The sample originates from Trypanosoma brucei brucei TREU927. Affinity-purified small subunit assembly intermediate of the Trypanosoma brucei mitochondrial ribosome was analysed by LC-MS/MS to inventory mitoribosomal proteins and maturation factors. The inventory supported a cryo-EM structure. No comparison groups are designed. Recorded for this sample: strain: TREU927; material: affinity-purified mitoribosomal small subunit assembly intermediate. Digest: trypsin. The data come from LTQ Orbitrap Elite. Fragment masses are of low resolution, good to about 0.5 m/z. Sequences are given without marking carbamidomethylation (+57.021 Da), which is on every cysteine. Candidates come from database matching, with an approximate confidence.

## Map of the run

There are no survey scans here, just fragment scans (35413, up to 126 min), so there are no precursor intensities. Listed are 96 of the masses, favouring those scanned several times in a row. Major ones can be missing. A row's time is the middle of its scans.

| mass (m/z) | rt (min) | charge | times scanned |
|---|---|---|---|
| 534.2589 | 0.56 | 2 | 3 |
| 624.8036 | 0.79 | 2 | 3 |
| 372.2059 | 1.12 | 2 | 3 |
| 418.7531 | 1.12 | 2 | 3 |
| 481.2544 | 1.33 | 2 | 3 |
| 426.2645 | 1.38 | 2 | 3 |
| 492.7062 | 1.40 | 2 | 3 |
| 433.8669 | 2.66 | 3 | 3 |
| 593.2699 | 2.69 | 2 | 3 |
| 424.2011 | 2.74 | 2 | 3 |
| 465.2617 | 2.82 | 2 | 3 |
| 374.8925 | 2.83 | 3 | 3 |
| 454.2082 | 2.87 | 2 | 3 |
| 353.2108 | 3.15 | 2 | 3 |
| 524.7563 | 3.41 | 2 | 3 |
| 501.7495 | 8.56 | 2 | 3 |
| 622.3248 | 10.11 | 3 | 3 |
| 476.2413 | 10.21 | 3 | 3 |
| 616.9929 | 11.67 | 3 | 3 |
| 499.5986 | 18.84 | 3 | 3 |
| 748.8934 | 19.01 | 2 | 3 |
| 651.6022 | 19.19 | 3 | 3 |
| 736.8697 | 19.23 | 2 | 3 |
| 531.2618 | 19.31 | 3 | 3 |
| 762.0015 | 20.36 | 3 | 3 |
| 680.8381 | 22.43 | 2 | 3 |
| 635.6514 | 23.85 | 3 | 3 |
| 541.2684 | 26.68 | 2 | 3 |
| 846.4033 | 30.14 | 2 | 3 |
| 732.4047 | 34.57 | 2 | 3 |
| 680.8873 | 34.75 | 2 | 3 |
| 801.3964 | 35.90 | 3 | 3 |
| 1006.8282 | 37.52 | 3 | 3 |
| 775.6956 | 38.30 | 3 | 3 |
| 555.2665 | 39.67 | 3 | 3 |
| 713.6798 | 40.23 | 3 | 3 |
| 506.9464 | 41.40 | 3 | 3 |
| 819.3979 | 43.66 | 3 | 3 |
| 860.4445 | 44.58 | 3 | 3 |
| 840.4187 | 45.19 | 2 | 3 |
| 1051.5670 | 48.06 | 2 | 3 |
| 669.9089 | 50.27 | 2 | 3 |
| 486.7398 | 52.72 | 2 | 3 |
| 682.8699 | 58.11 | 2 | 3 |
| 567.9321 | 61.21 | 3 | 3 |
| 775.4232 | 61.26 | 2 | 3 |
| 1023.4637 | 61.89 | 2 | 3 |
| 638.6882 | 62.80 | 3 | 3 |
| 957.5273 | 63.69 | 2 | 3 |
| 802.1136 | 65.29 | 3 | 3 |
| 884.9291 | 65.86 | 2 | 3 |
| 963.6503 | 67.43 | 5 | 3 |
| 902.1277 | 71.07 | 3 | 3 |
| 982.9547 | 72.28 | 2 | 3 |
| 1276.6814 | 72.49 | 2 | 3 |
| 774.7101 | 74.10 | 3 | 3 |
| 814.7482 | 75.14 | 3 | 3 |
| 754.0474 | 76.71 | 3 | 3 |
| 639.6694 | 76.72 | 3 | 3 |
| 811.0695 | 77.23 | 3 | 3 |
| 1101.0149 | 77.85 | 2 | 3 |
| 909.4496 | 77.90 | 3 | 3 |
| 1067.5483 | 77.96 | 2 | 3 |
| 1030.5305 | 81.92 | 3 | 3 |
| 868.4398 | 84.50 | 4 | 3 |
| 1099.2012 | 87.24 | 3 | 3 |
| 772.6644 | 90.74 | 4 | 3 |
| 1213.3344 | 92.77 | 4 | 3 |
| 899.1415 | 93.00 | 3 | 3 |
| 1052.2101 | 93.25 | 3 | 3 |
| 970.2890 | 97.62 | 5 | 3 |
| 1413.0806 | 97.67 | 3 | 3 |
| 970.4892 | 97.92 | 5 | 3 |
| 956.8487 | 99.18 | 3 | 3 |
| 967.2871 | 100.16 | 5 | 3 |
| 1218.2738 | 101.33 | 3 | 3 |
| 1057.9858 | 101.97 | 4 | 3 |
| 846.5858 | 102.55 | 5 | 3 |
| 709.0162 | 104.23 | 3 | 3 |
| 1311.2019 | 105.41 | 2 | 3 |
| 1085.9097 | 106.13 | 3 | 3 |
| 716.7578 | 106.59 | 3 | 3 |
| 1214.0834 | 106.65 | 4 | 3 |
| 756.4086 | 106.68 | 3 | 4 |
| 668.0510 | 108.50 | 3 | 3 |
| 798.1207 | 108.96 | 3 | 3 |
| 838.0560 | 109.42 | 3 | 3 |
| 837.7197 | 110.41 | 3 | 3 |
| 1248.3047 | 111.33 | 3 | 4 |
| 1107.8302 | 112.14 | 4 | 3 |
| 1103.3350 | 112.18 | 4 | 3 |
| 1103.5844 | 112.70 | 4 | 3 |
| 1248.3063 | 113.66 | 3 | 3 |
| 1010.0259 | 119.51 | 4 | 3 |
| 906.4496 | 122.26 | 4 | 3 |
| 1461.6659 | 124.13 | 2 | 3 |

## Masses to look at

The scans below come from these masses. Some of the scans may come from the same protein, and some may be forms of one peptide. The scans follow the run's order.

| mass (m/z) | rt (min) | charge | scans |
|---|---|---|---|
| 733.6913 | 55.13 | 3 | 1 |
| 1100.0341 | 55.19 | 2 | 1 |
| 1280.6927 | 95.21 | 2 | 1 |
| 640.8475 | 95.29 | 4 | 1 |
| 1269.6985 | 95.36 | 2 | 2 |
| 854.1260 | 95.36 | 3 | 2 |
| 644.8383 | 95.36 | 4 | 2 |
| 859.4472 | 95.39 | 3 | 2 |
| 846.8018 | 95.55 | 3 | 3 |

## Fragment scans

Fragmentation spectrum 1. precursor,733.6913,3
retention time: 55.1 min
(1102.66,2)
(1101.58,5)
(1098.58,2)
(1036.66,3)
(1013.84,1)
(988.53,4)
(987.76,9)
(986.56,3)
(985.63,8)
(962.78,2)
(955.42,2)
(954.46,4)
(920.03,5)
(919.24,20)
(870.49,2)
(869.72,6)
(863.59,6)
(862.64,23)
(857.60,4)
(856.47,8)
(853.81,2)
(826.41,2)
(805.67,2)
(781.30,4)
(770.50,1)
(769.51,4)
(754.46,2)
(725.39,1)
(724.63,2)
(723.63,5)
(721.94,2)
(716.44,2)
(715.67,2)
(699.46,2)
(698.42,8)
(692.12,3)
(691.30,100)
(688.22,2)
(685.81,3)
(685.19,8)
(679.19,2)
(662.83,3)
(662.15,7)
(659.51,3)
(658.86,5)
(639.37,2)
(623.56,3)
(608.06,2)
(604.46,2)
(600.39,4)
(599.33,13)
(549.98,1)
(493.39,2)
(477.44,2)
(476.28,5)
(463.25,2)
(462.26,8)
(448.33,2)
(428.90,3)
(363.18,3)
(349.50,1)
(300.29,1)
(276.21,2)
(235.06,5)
Peak annotations:
- y(3), 462.26
- y(4), 599.33
- y(5), 698.42
- y(6), 769.51
- y(7), 856.47
- y(7)++, 428.90
- y(8), 985.63
- y(9), 1098.58
- y(10)++, 623.56
- y(12)++, 723.63
- y(14)++, 862.64
- y(15)++, 919.24
- y(16)++, 987.76
- y(17)+++, 691.30
- b(4), 363.18
- b(5), 476.28
- b(9), 954.46
- b(10), 1101.58
- a(5), 448.33
- y(3) isotope, 463.25
- b(5) isotope, 477.44
- y(4) isotope, 600.39
- y(5) isotope, 699.46
- y(6) isotope, 770.50
- y(7) isotope, 857.60
- b(9) isotope, 955.42
- y(8) isotope, 986.56
- b(10) isotope, 1102.66
Candidate peptides:
* GAPHLYDAEFLESAVHWTR (almost certain)
Source protein: Uncharacterized protein (Tb10.70.7650, Q38CI0)

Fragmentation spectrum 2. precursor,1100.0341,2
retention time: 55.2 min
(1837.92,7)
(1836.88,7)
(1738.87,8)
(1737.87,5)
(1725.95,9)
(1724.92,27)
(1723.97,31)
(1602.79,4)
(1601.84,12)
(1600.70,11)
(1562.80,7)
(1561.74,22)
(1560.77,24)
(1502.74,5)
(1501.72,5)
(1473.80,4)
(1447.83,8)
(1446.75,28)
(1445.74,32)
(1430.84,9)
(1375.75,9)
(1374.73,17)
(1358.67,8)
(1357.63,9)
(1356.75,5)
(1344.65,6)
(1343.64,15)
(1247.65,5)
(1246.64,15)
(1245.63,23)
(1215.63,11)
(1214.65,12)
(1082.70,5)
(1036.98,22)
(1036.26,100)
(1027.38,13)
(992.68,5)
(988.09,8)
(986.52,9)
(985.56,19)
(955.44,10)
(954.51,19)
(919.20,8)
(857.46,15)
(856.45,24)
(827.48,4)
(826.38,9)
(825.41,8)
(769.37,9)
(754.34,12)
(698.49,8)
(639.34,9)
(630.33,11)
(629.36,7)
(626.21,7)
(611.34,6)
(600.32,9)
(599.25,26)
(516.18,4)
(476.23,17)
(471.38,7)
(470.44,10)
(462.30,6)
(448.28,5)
Same neutral mass as scan 1, in a different charge state and at about the same time. The peaks in common include scan 1's b(9), y(3), y(4), y(5), y(6), y(7), y(8) and y(15)++.
Peak annotations:
- y(3), 462.30
- y(4), 599.25
- y(5), 698.49
- y(6), 769.37
- y(7), 856.45
- y(8), 985.56
- y(10), 1245.63
- y(11), 1374.73
- y(12), 1445.74
- y(13), 1560.77
- y(14), 1723.97
- y(15), 1836.88
- y(15)++, 919.20
- y(17)++, 1036.26
- b(5), 476.23
- b(6), 639.34
- b(7), 754.34
- b(8), 825.41
- b(9), 954.51
- b(11), 1214.65
- b(12), 1343.64
- b(14), 1501.72
- b(15), 1600.70
- b(16), 1737.87
- y(11)-H2O, 1356.75
- y(11)-NH3, 1357.63
- a(5), 448.28
- a(6), 611.34
- a(14), 1473.80
- y(4) isotope, 600.32
- y(7) isotope, 857.46
- b(9) isotope, 955.44
- y(8) isotope, 986.52
- b(11) isotope, 1215.63
- y(10) isotope, 1246.64
- b(12) isotope, 1344.65
- y(11)-NH3 isotope, 1358.67
- y(11) isotope, 1375.75
- y(12) isotope, 1446.75
- b(14) isotope, 1502.74
- y(13) isotope, 1561.74
- b(15) isotope, 1601.84
- y(14) isotope, 1724.92
- y(15) isotope, 1837.92
Candidate peptides:
* GAPHLYDAEFLESAVHWTR (almost certain)
Source protein: Uncharacterized protein (Tb10.70.7650, Q38CI0)

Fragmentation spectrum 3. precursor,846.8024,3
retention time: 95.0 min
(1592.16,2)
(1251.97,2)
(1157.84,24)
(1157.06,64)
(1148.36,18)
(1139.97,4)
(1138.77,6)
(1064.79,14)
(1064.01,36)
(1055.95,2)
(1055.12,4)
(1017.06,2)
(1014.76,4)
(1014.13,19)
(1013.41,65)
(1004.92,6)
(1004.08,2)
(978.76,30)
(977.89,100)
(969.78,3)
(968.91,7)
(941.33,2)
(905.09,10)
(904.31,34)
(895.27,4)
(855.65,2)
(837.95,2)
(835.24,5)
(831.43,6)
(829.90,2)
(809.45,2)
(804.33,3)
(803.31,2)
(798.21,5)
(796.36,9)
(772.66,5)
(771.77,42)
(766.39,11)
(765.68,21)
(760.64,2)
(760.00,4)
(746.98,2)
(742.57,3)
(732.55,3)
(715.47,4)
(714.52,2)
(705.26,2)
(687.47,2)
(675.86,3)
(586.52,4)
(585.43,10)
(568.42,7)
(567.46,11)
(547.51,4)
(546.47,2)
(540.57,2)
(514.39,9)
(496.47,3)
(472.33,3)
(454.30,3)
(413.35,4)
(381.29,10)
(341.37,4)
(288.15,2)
Peak annotations:
- y(6), 742.57
- y(7), 855.65
- y(10), 1138.77
- y(11), 1251.97
- y(14)++, 796.36
- y(16)++, 904.31
- y(17)++, 977.89
- y(18)++, 1013.41
- y(19)++, 1064.01
- y(20)++, 1157.06
- y(20)+++, 771.77
- b(3), 413.35
- b(4), 514.39
- b(5), 585.43
- b(6), 732.55
- y(4)-H2O, 472.33
- y(16)-H2O++, 895.27
- y(20)-H2O+++, 765.68
- b(4)-H2O, 496.47
- b(5)-H2O, 567.46
- b(6)-H2O, 714.52
- b(5) isotope, 586.52
- y(10) isotope, 1139.97
Candidate peptides:
* LIWTAFDTPELIGILLHDETIK (almost certain)
Source protein: Uncharacterized protein (Tb10.70.7650, Q38CI0)

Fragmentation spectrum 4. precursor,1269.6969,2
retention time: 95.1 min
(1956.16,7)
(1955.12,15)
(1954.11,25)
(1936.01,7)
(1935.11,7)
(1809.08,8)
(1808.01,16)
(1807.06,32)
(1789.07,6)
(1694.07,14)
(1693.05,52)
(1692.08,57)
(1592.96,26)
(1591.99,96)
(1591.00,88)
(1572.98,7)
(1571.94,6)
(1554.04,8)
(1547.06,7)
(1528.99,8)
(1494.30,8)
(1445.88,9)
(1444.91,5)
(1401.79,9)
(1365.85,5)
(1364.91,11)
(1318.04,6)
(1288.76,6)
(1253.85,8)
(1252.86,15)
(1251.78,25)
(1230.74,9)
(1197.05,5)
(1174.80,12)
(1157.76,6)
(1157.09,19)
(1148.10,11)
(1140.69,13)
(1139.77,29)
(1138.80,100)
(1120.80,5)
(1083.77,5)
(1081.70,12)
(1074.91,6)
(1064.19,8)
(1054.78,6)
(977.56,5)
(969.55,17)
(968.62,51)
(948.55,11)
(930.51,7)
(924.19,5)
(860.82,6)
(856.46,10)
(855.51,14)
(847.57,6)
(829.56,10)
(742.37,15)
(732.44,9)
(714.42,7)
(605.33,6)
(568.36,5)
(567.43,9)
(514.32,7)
The same neutral mass as scan 3, in a different charge state and at about the same time. Recurring here: that scan's b(4), b(6), y(6), y(7), y(10), y(11), y(17)++ and y(20)++.
Peak annotations:
- y(5), 605.33
- y(6), 742.37
- y(7), 855.51
- y(8), 968.62
- y(9), 1081.70
- y(10), 1138.80
- y(11), 1251.78
- y(12), 1364.91
- y(14), 1591.00
- y(15), 1692.08
- y(16), 1807.06
- y(17), 1954.11
- y(17)++, 977.56
- y(20)++, 1157.09
- b(4), 514.32
- b(6), 732.44
- b(7), 847.57
- b(8), 948.55
- b(10), 1174.80
- y(10)-H2O, 1120.80
- y(14)-H2O, 1572.98
- y(16)-H2O, 1789.07
- y(19)-H2O++, 1054.78
- b(5)-H2O, 567.43
- b(6)-H2O, 714.42
- b(7)-H2O, 829.56
- b(8)-H2O, 930.51
- y(8) isotope, 969.55
- y(10) isotope, 1139.77
- y(11) isotope, 1252.86
- y(12) isotope, 1365.85
- y(14) isotope, 1591.99
- y(15) isotope, 1693.05
- y(16) isotope, 1808.01
- y(17) isotope, 1955.12
Candidate peptides:
* LIWTAFDTPELIGILLHDETIK (almost certain)
Source protein: Uncharacterized protein (Tb10.70.7650, Q38CI0)

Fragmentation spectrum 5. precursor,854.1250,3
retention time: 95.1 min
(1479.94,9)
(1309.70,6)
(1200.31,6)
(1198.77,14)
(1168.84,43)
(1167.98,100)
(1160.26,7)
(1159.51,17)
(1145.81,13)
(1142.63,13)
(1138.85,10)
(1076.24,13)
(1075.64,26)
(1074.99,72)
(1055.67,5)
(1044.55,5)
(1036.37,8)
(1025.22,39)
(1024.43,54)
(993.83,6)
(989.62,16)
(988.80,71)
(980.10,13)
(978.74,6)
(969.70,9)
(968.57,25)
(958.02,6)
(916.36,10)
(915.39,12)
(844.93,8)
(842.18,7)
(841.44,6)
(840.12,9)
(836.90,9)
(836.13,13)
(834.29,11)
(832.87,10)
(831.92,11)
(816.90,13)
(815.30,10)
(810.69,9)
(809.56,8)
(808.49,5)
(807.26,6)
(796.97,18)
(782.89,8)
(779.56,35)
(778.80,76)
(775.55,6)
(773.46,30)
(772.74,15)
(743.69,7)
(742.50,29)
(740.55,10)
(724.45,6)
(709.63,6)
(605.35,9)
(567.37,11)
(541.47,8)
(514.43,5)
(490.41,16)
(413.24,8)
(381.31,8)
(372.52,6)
Against scan 3, the neutral mass is about 21.97 Da heavier. Shared peaks include scan 3's b(3), b(4), y(6) and y(10). Shifted by that mass, divided by the ion's charge: scan 3's y(16)++ to 915.39, y(17)++ to 988.80, y(18)++ to 1024.43, y(19)++ to 1074.99, y(20)++ to 1167.98.
Peak annotations:
- y(4), 490.41
- y(5), 605.35
- y(6), 742.50
- y(8), 968.57
- y(9)++, 541.47
- y(10), 1138.85
- y(16)++, 915.39
- y(17)++, 988.80
- y(18)++, 1024.43
- y(19)++, 1074.99
- y(20)++, 1167.98
- y(20)+++, 778.80
- y(21)+++, 816.90
- b(3), 413.24
- b(4), 514.43
- b(11), 1309.70
- b(13), 1479.94
- b(13)++, 740.55
- b(14)++, 796.97
- b(17)++, 978.74
- b(18)++, 1036.37
- y(6)-H2O, 724.45
- b(5)-H2O, 567.37
- b(21)-H2O++, 1198.77
- a(7), 841.44
- y(6) isotope, 743.69
- y(8) isotope, 969.70
Candidate peptides:
* LIWTAFDTPELIGILLHDETIK with a sodium ion in place of a proton (+21.982 Da); the site is not settled (highly likely)
Source protein: Uncharacterized protein (Tb10.70.7650, Q38CI0)

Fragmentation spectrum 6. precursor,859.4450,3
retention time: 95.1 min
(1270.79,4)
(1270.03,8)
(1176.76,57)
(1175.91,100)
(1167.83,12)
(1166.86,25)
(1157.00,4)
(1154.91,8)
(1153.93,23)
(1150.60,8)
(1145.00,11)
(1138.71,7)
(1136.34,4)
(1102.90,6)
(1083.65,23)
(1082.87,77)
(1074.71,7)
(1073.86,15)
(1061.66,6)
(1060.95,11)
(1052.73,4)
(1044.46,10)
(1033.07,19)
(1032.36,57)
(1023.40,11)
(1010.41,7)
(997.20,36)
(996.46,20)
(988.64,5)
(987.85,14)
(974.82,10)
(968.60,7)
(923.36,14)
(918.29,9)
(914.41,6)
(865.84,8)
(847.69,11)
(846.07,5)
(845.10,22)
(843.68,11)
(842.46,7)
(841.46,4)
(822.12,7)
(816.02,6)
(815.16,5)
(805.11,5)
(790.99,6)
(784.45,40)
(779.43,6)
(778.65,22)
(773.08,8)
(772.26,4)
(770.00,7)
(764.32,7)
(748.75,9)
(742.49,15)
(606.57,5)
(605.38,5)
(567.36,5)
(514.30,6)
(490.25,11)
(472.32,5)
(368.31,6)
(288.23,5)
Against scan 3, the neutral mass is about 37.93 Da heavier. Shared peaks include that scan's b(4), y(6) and y(10). Shifted by that mass, divided by the ion's charge: scan 3's y(14)++ to 815.16, y(16)++ to 923.36, y(17)++ to 996.46, y(18)++ to 1032.36, y(19)++ to 1082.87.
Peak annotations:
- y(4), 490.25
- y(5), 605.38
- y(6), 742.49
- y(8), 968.60
- y(10), 1138.71
- y(14)++, 815.16
- y(15)++, 865.84
- y(16)++, 923.36
- y(17)++, 996.46
- y(18)++, 1032.36
- y(19)++, 1082.87
- y(20)++, 1175.91
- y(20)+++, 784.45
- b(4), 514.30
- b(7), 847.69
- b(13)++, 748.75
- b(14)++, 805.11
- b(16)++, 918.29
- b(18)++, 1044.46
- y(4)-H2O, 472.32
- y(17)-H2O++, 987.85
- y(19)-H2O++, 1073.86
- y(20)-H2O++, 1166.86
- b(5)-H2O, 567.36
Candidate peptides:
* LIWTAFDTPELIGILLHDETIK with a calcium ion in place of two protons (+37.947 Da); the site is not settled (highly likely)
Source protein: Uncharacterized protein (Tb10.70.7650, Q38CI0)

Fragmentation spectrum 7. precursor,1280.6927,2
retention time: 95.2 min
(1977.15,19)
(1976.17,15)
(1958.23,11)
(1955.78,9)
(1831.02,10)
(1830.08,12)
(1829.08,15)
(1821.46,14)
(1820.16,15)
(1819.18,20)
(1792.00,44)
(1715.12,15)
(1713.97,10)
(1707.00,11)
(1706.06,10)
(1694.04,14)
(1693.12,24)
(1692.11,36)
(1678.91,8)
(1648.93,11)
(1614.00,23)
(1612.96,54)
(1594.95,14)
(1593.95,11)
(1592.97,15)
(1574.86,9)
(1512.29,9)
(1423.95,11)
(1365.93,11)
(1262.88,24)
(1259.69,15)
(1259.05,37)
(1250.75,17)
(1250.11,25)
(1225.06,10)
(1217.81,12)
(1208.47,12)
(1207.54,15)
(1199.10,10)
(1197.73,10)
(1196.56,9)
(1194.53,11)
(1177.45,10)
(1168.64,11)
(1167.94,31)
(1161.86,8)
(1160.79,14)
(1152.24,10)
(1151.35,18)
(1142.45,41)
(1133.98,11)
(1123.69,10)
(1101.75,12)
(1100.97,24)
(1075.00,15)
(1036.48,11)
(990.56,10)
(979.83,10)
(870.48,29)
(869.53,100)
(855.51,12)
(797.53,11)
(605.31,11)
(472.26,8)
Relative to scan 4, this peptide measures about 21.99 Da heavier. Recurring here: scan 4's y(5), y(7) and y(15). Moved by the same mass, divided by the ion's charge: that scan's b(7) to 869.53, b(10) to 1196.56, y(16) to 1829.08, y(17) to 1976.17, y(20)++ to 1167.94.
Peak annotations:
- y(5), 605.31
- y(7), 855.51
- y(15), 1692.11
- y(16), 1829.08
- y(17), 1976.17
- y(20)++, 1167.94
- b(7), 869.53
- b(10), 1196.56
- b(14), 1592.97
- b(15), 1706.06
- b(16), 1819.18
- b(20)++, 1151.35
- y(17)-H2O++, 979.83
- b(14)-H2O, 1574.86
- a(10), 1168.64
- b(7) isotope, 870.48
- b(14) isotope, 1593.95
- y(15) isotope, 1693.12
- b(15) isotope, 1707.00
- b(16) isotope, 1820.16
- y(16) isotope, 1830.08
- y(17) isotope, 1977.15
Candidate peptides:
* LIWTAFDTPELIGILLHDETIK with a sodium ion in place of a proton (+21.982 Da) (unlocalised) (highly likely)
Source protein: Uncharacterized protein (Tb10.70.7650, Q38CI0)

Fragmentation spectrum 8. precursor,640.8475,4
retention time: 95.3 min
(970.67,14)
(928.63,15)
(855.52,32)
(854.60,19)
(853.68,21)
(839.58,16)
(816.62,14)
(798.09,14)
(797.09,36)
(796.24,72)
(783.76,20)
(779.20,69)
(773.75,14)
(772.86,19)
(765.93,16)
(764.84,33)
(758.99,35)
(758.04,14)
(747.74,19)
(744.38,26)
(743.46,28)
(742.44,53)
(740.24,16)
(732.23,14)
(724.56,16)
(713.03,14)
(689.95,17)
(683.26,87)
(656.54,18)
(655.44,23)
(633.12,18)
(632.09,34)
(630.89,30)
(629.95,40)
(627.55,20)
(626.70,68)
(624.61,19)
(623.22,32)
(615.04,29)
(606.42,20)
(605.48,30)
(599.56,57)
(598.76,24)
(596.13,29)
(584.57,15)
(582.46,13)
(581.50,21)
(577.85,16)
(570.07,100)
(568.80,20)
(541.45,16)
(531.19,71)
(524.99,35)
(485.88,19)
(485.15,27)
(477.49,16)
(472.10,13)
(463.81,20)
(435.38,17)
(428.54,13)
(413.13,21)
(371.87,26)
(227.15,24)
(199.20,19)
The same neutral mass as scan 5, in a different charge state and at about the same time. The peaks in common include that scan's b(3), y(5), y(6), y(9)++ and y(20)+++.
Peak annotations:
- y(5), 605.48
- y(6), 742.44
- y(6)++, 371.87
- y(7), 855.52
- y(9)++, 541.45
- y(10)++, 570.07
- y(11)++, 626.70
- y(13)++, 747.74
- y(14)++, 796.24
- y(14)+++, 531.19
- y(20)+++, 779.20
- b(2), 227.15
- b(3), 413.13
- b(11)++, 655.44
- b(15)++, 853.68
- a(2), 199.20
- y(12)++ or y(18)+++, 683.26
- y(6) isotope, 743.46
Candidate peptides:
* LIWTAFDTPELIGILLHDETIK and a sodium ion in place of a proton (+21.982 Da), position not fixed by the fragments (highly likely)
Source protein: Uncharacterized protein (Tb10.70.7650, Q38CI0)

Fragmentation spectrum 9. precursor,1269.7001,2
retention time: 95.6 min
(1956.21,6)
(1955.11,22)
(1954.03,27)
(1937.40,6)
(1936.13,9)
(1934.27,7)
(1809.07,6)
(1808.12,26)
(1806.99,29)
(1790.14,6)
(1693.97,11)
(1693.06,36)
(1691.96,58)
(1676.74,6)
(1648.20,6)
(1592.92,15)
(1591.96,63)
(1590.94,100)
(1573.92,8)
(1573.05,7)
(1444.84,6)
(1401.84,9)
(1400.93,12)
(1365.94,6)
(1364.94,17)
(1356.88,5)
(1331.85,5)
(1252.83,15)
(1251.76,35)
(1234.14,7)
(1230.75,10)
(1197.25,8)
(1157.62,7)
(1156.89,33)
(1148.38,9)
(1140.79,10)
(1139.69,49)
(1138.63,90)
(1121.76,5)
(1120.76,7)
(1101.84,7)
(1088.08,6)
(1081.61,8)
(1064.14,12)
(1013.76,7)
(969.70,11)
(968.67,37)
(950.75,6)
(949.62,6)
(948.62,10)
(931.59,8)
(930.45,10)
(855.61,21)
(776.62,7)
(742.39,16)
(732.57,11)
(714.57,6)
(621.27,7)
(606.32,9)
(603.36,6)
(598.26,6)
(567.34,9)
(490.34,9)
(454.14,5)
The same neutral mass as scan 3, in a different charge state. The peaks in common include scan 3's b(6), y(6), y(7), y(10), y(11) and y(20)++.
Peak annotations:
- y(4), 490.34
- y(6), 742.39
- y(7), 855.61
- y(8), 968.67
- y(9), 1081.61
- y(10), 1138.63
- y(11), 1251.76
- y(12), 1364.94
- y(14), 1590.94
- y(15), 1691.96
- y(16), 1806.99
- y(17), 1954.03
- y(20)++, 1156.89
- b(6), 732.57
- b(8), 948.62
- b(12), 1400.93
- b(17), 1934.27
- y(10)-H2O, 1120.76
- y(14)-H2O, 1573.05
- y(14)-NH3, 1573.92
- y(16)-NH3, 1790.14
- y(17)-H2O, 1936.13
- b(5)-H2O, 567.34
- b(6)-H2O, 714.57
- b(8)-H2O, 930.45
- b(10)-NH3, 1157.62
- b(8)-H2O isotope, 931.59
- b(8) isotope, 949.62
- y(8) isotope, 969.70
- y(10) isotope, 1139.69
- y(11) isotope, 1252.83
- y(12) isotope, 1365.94
- b(12) isotope, 1401.84
- y(14) isotope, 1591.96
- y(15) isotope, 1693.06
- y(16) isotope, 1808.12
- y(17) isotope, 1955.11
Candidate peptides:
* LIWTAFDTPELIGILLHDETIK (almost certain)
Source protein: Uncharacterized protein (Tb10.70.7650, Q38CI0)

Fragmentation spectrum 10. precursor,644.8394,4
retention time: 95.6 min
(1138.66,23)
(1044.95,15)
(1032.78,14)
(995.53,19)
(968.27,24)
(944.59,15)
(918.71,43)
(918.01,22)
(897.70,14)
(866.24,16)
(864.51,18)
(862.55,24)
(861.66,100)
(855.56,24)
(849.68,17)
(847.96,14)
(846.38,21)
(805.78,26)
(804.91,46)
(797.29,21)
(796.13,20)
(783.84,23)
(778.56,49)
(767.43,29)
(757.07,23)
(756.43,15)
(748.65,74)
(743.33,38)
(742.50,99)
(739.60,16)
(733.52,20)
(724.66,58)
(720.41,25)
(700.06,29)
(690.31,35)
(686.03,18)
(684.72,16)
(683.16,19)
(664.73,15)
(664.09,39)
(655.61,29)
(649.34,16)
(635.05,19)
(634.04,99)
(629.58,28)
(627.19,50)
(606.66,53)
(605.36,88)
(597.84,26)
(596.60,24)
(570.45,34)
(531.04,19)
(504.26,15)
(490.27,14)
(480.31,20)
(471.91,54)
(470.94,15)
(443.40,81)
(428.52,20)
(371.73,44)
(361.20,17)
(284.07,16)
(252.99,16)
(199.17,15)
The same neutral mass as scan 6, in a different charge state and at about the same time. A modification may sit on another residue here, which would move the fragments between the two sites. The peaks in common include that scan's b(13)++, b(14)++, b(16)++, y(4), y(5), y(6) and y(10).
Peak annotations:
- y(3), 361.20
- y(4), 490.27
- y(5), 605.36
- y(6), 742.50
- y(6)++, 371.73
- y(7), 855.56
- y(7)++, 428.52
- y(10), 1138.66
- y(12)++, 683.16
- y(15)++, 846.38
- b(13)++, 748.65
- b(14)++, 804.91
- b(15)++, 861.66
- b(16)++, 918.01
- a(2), 199.17
- y(14)++ or b(14)-H2O++, 796.13
- y(6) isotope, 743.33
Candidate peptides:
* LIWTAFDTPELIGILLHDETIK plus a calcium ion in place of two protons (+37.947 Da), site not determined (highly likely)
Source protein: Uncharacterized protein (Tb10.70.7650, Q38CI0)

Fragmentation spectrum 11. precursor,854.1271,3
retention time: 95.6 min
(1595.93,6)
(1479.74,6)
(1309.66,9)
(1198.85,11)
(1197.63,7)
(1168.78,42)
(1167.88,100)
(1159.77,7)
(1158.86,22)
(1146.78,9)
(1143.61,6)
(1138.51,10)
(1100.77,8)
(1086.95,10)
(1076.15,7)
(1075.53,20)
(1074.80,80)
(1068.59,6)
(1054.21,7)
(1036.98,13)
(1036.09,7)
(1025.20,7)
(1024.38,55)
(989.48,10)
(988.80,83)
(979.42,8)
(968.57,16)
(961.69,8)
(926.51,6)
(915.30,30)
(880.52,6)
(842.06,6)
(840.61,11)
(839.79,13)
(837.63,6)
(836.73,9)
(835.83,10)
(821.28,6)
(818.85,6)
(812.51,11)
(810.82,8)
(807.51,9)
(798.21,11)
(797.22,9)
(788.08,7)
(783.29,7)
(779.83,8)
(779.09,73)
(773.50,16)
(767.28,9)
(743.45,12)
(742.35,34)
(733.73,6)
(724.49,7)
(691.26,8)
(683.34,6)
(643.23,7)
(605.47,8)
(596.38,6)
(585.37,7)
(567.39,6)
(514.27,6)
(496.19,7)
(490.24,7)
Same neutral mass as scan 8, in a different charge state and at about the same time. Recurring here: scan 8's y(5), y(6) and y(20)+++.
Peak annotations:
- y(4), 490.24
- y(5), 605.47
- y(6), 742.35
- y(8), 968.57
- y(10), 1138.51
- y(16)++, 915.30
- y(17)++, 988.80
- y(18)++, 1024.38
- y(19)++, 1074.80
- y(20)++, 1167.88
- y(20)+++, 779.09
- b(4), 514.27
- b(5), 585.37
- b(11), 1309.66
- b(13), 1479.74
- b(14)++, 797.22
- b(18)++, 1036.09
- b(19)++, 1100.77
- y(6)-H2O, 724.49
- y(20)-H2O++, 1158.86
- b(4)-H2O, 496.19
- b(5)-H2O, 567.39
- b(21)-H2O++, 1198.85
- y(6) isotope, 743.45
Candidate peptides:
* LIWTAFDTPELIGILLHDETIK, carrying a sodium ion in place of a proton (+21.982 Da) at an undetermined site (highly likely)
Source protein: Uncharacterized protein (Tb10.70.7650, Q38CI0)

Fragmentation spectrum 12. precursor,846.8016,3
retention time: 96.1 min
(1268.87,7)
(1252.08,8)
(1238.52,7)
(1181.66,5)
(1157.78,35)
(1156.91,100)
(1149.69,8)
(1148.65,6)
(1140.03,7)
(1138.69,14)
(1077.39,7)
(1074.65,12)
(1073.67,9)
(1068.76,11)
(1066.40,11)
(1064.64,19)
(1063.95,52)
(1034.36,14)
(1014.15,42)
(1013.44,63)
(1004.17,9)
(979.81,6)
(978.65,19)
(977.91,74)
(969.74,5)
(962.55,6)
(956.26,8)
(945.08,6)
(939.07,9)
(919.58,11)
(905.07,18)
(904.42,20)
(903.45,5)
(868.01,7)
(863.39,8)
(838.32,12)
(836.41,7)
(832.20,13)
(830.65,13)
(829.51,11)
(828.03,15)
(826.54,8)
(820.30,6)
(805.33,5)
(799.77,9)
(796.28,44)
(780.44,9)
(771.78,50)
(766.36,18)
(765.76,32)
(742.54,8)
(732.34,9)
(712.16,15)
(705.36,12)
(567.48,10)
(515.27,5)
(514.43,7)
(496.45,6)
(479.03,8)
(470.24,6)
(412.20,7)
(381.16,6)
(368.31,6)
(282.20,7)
Same precursor as scan 3. Recurring here: scan 3's y(10), y(14)++, y(16)++, y(17)++, y(18)++, y(19)++, y(20)++ and y(20)+++.
Peak annotations:
- y(6), 742.54
- y(10), 1138.69
- y(14)++, 796.28
- y(16)++, 904.42
- y(17)++, 977.91
- y(18)++, 1013.44
- y(19)++, 1063.95
- y(20)++, 1156.91
- y(20)+++, 771.78
- b(4), 514.43
- b(6), 732.34
- b(20)++, 1140.03
- y(9)-NH3, 1064.64
- y(18)-H2O++, 1004.17
- b(5)-H2O, 567.48
- b(7)-H2O, 829.51
- y(7)-NH3 or y(15)-NH3++, 838.32
Candidate peptides:
* LIWTAFDTPELIGILLHDETIK (highly likely)
Source protein: Uncharacterized protein (Tb10.70.7650, Q38CI0)

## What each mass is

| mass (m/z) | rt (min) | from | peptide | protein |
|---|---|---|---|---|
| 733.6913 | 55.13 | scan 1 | GAPHLYDAEFLESAVHWTR | Uncharacterized protein (Q38CI0) |
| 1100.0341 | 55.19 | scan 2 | GAPHLYDAEFLESAVHWTR | Uncharacterized protein (Q38CI0) |
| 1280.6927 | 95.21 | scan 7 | LIWTAFDTPELIGILLHDETIK with a sodium ion in place of a proton (+21.982 Da) (unlocalised) | Uncharacterized protein (Q38CI0) |
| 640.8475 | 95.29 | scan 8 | LIWTAFDTPELIGILLHDETIK, carrying a sodium ion in place of a proton (+21.982 Da) at an undetermined site | Uncharacterized protein (Q38CI0) |
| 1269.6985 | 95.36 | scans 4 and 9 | LIWTAFDTPELIGILLHDETIK | Uncharacterized protein (Q38CI0) |
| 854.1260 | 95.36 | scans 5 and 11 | LIWTAFDTPELIGILLHDETIK, carrying a sodium ion in place of a proton (+21.982 Da) at an undetermined site | Uncharacterized protein (Q38CI0) |
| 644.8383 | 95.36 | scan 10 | LIWTAFDTPELIGILLHDETIK + a calcium ion in place of two protons (+37.947 Da) (site open) | Uncharacterized protein (Q38CI0) |
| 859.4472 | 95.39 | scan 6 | LIWTAFDTPELIGILLHDETIK + a calcium ion in place of two protons (+37.947 Da) (site open) | Uncharacterized protein (Q38CI0) |
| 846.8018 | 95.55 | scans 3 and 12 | LIWTAFDTPELIGILLHDETIK | Uncharacterized protein (Q38CI0) |

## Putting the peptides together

- Scans 1, 2, 3, 4, 5, 6, 7, 8, 9, 10, 11 and 12: 2 peptides of Uncharacterized protein (Tb10.70.7650, Q38CI0). These scans cover residues 91-131 of its 541 residues.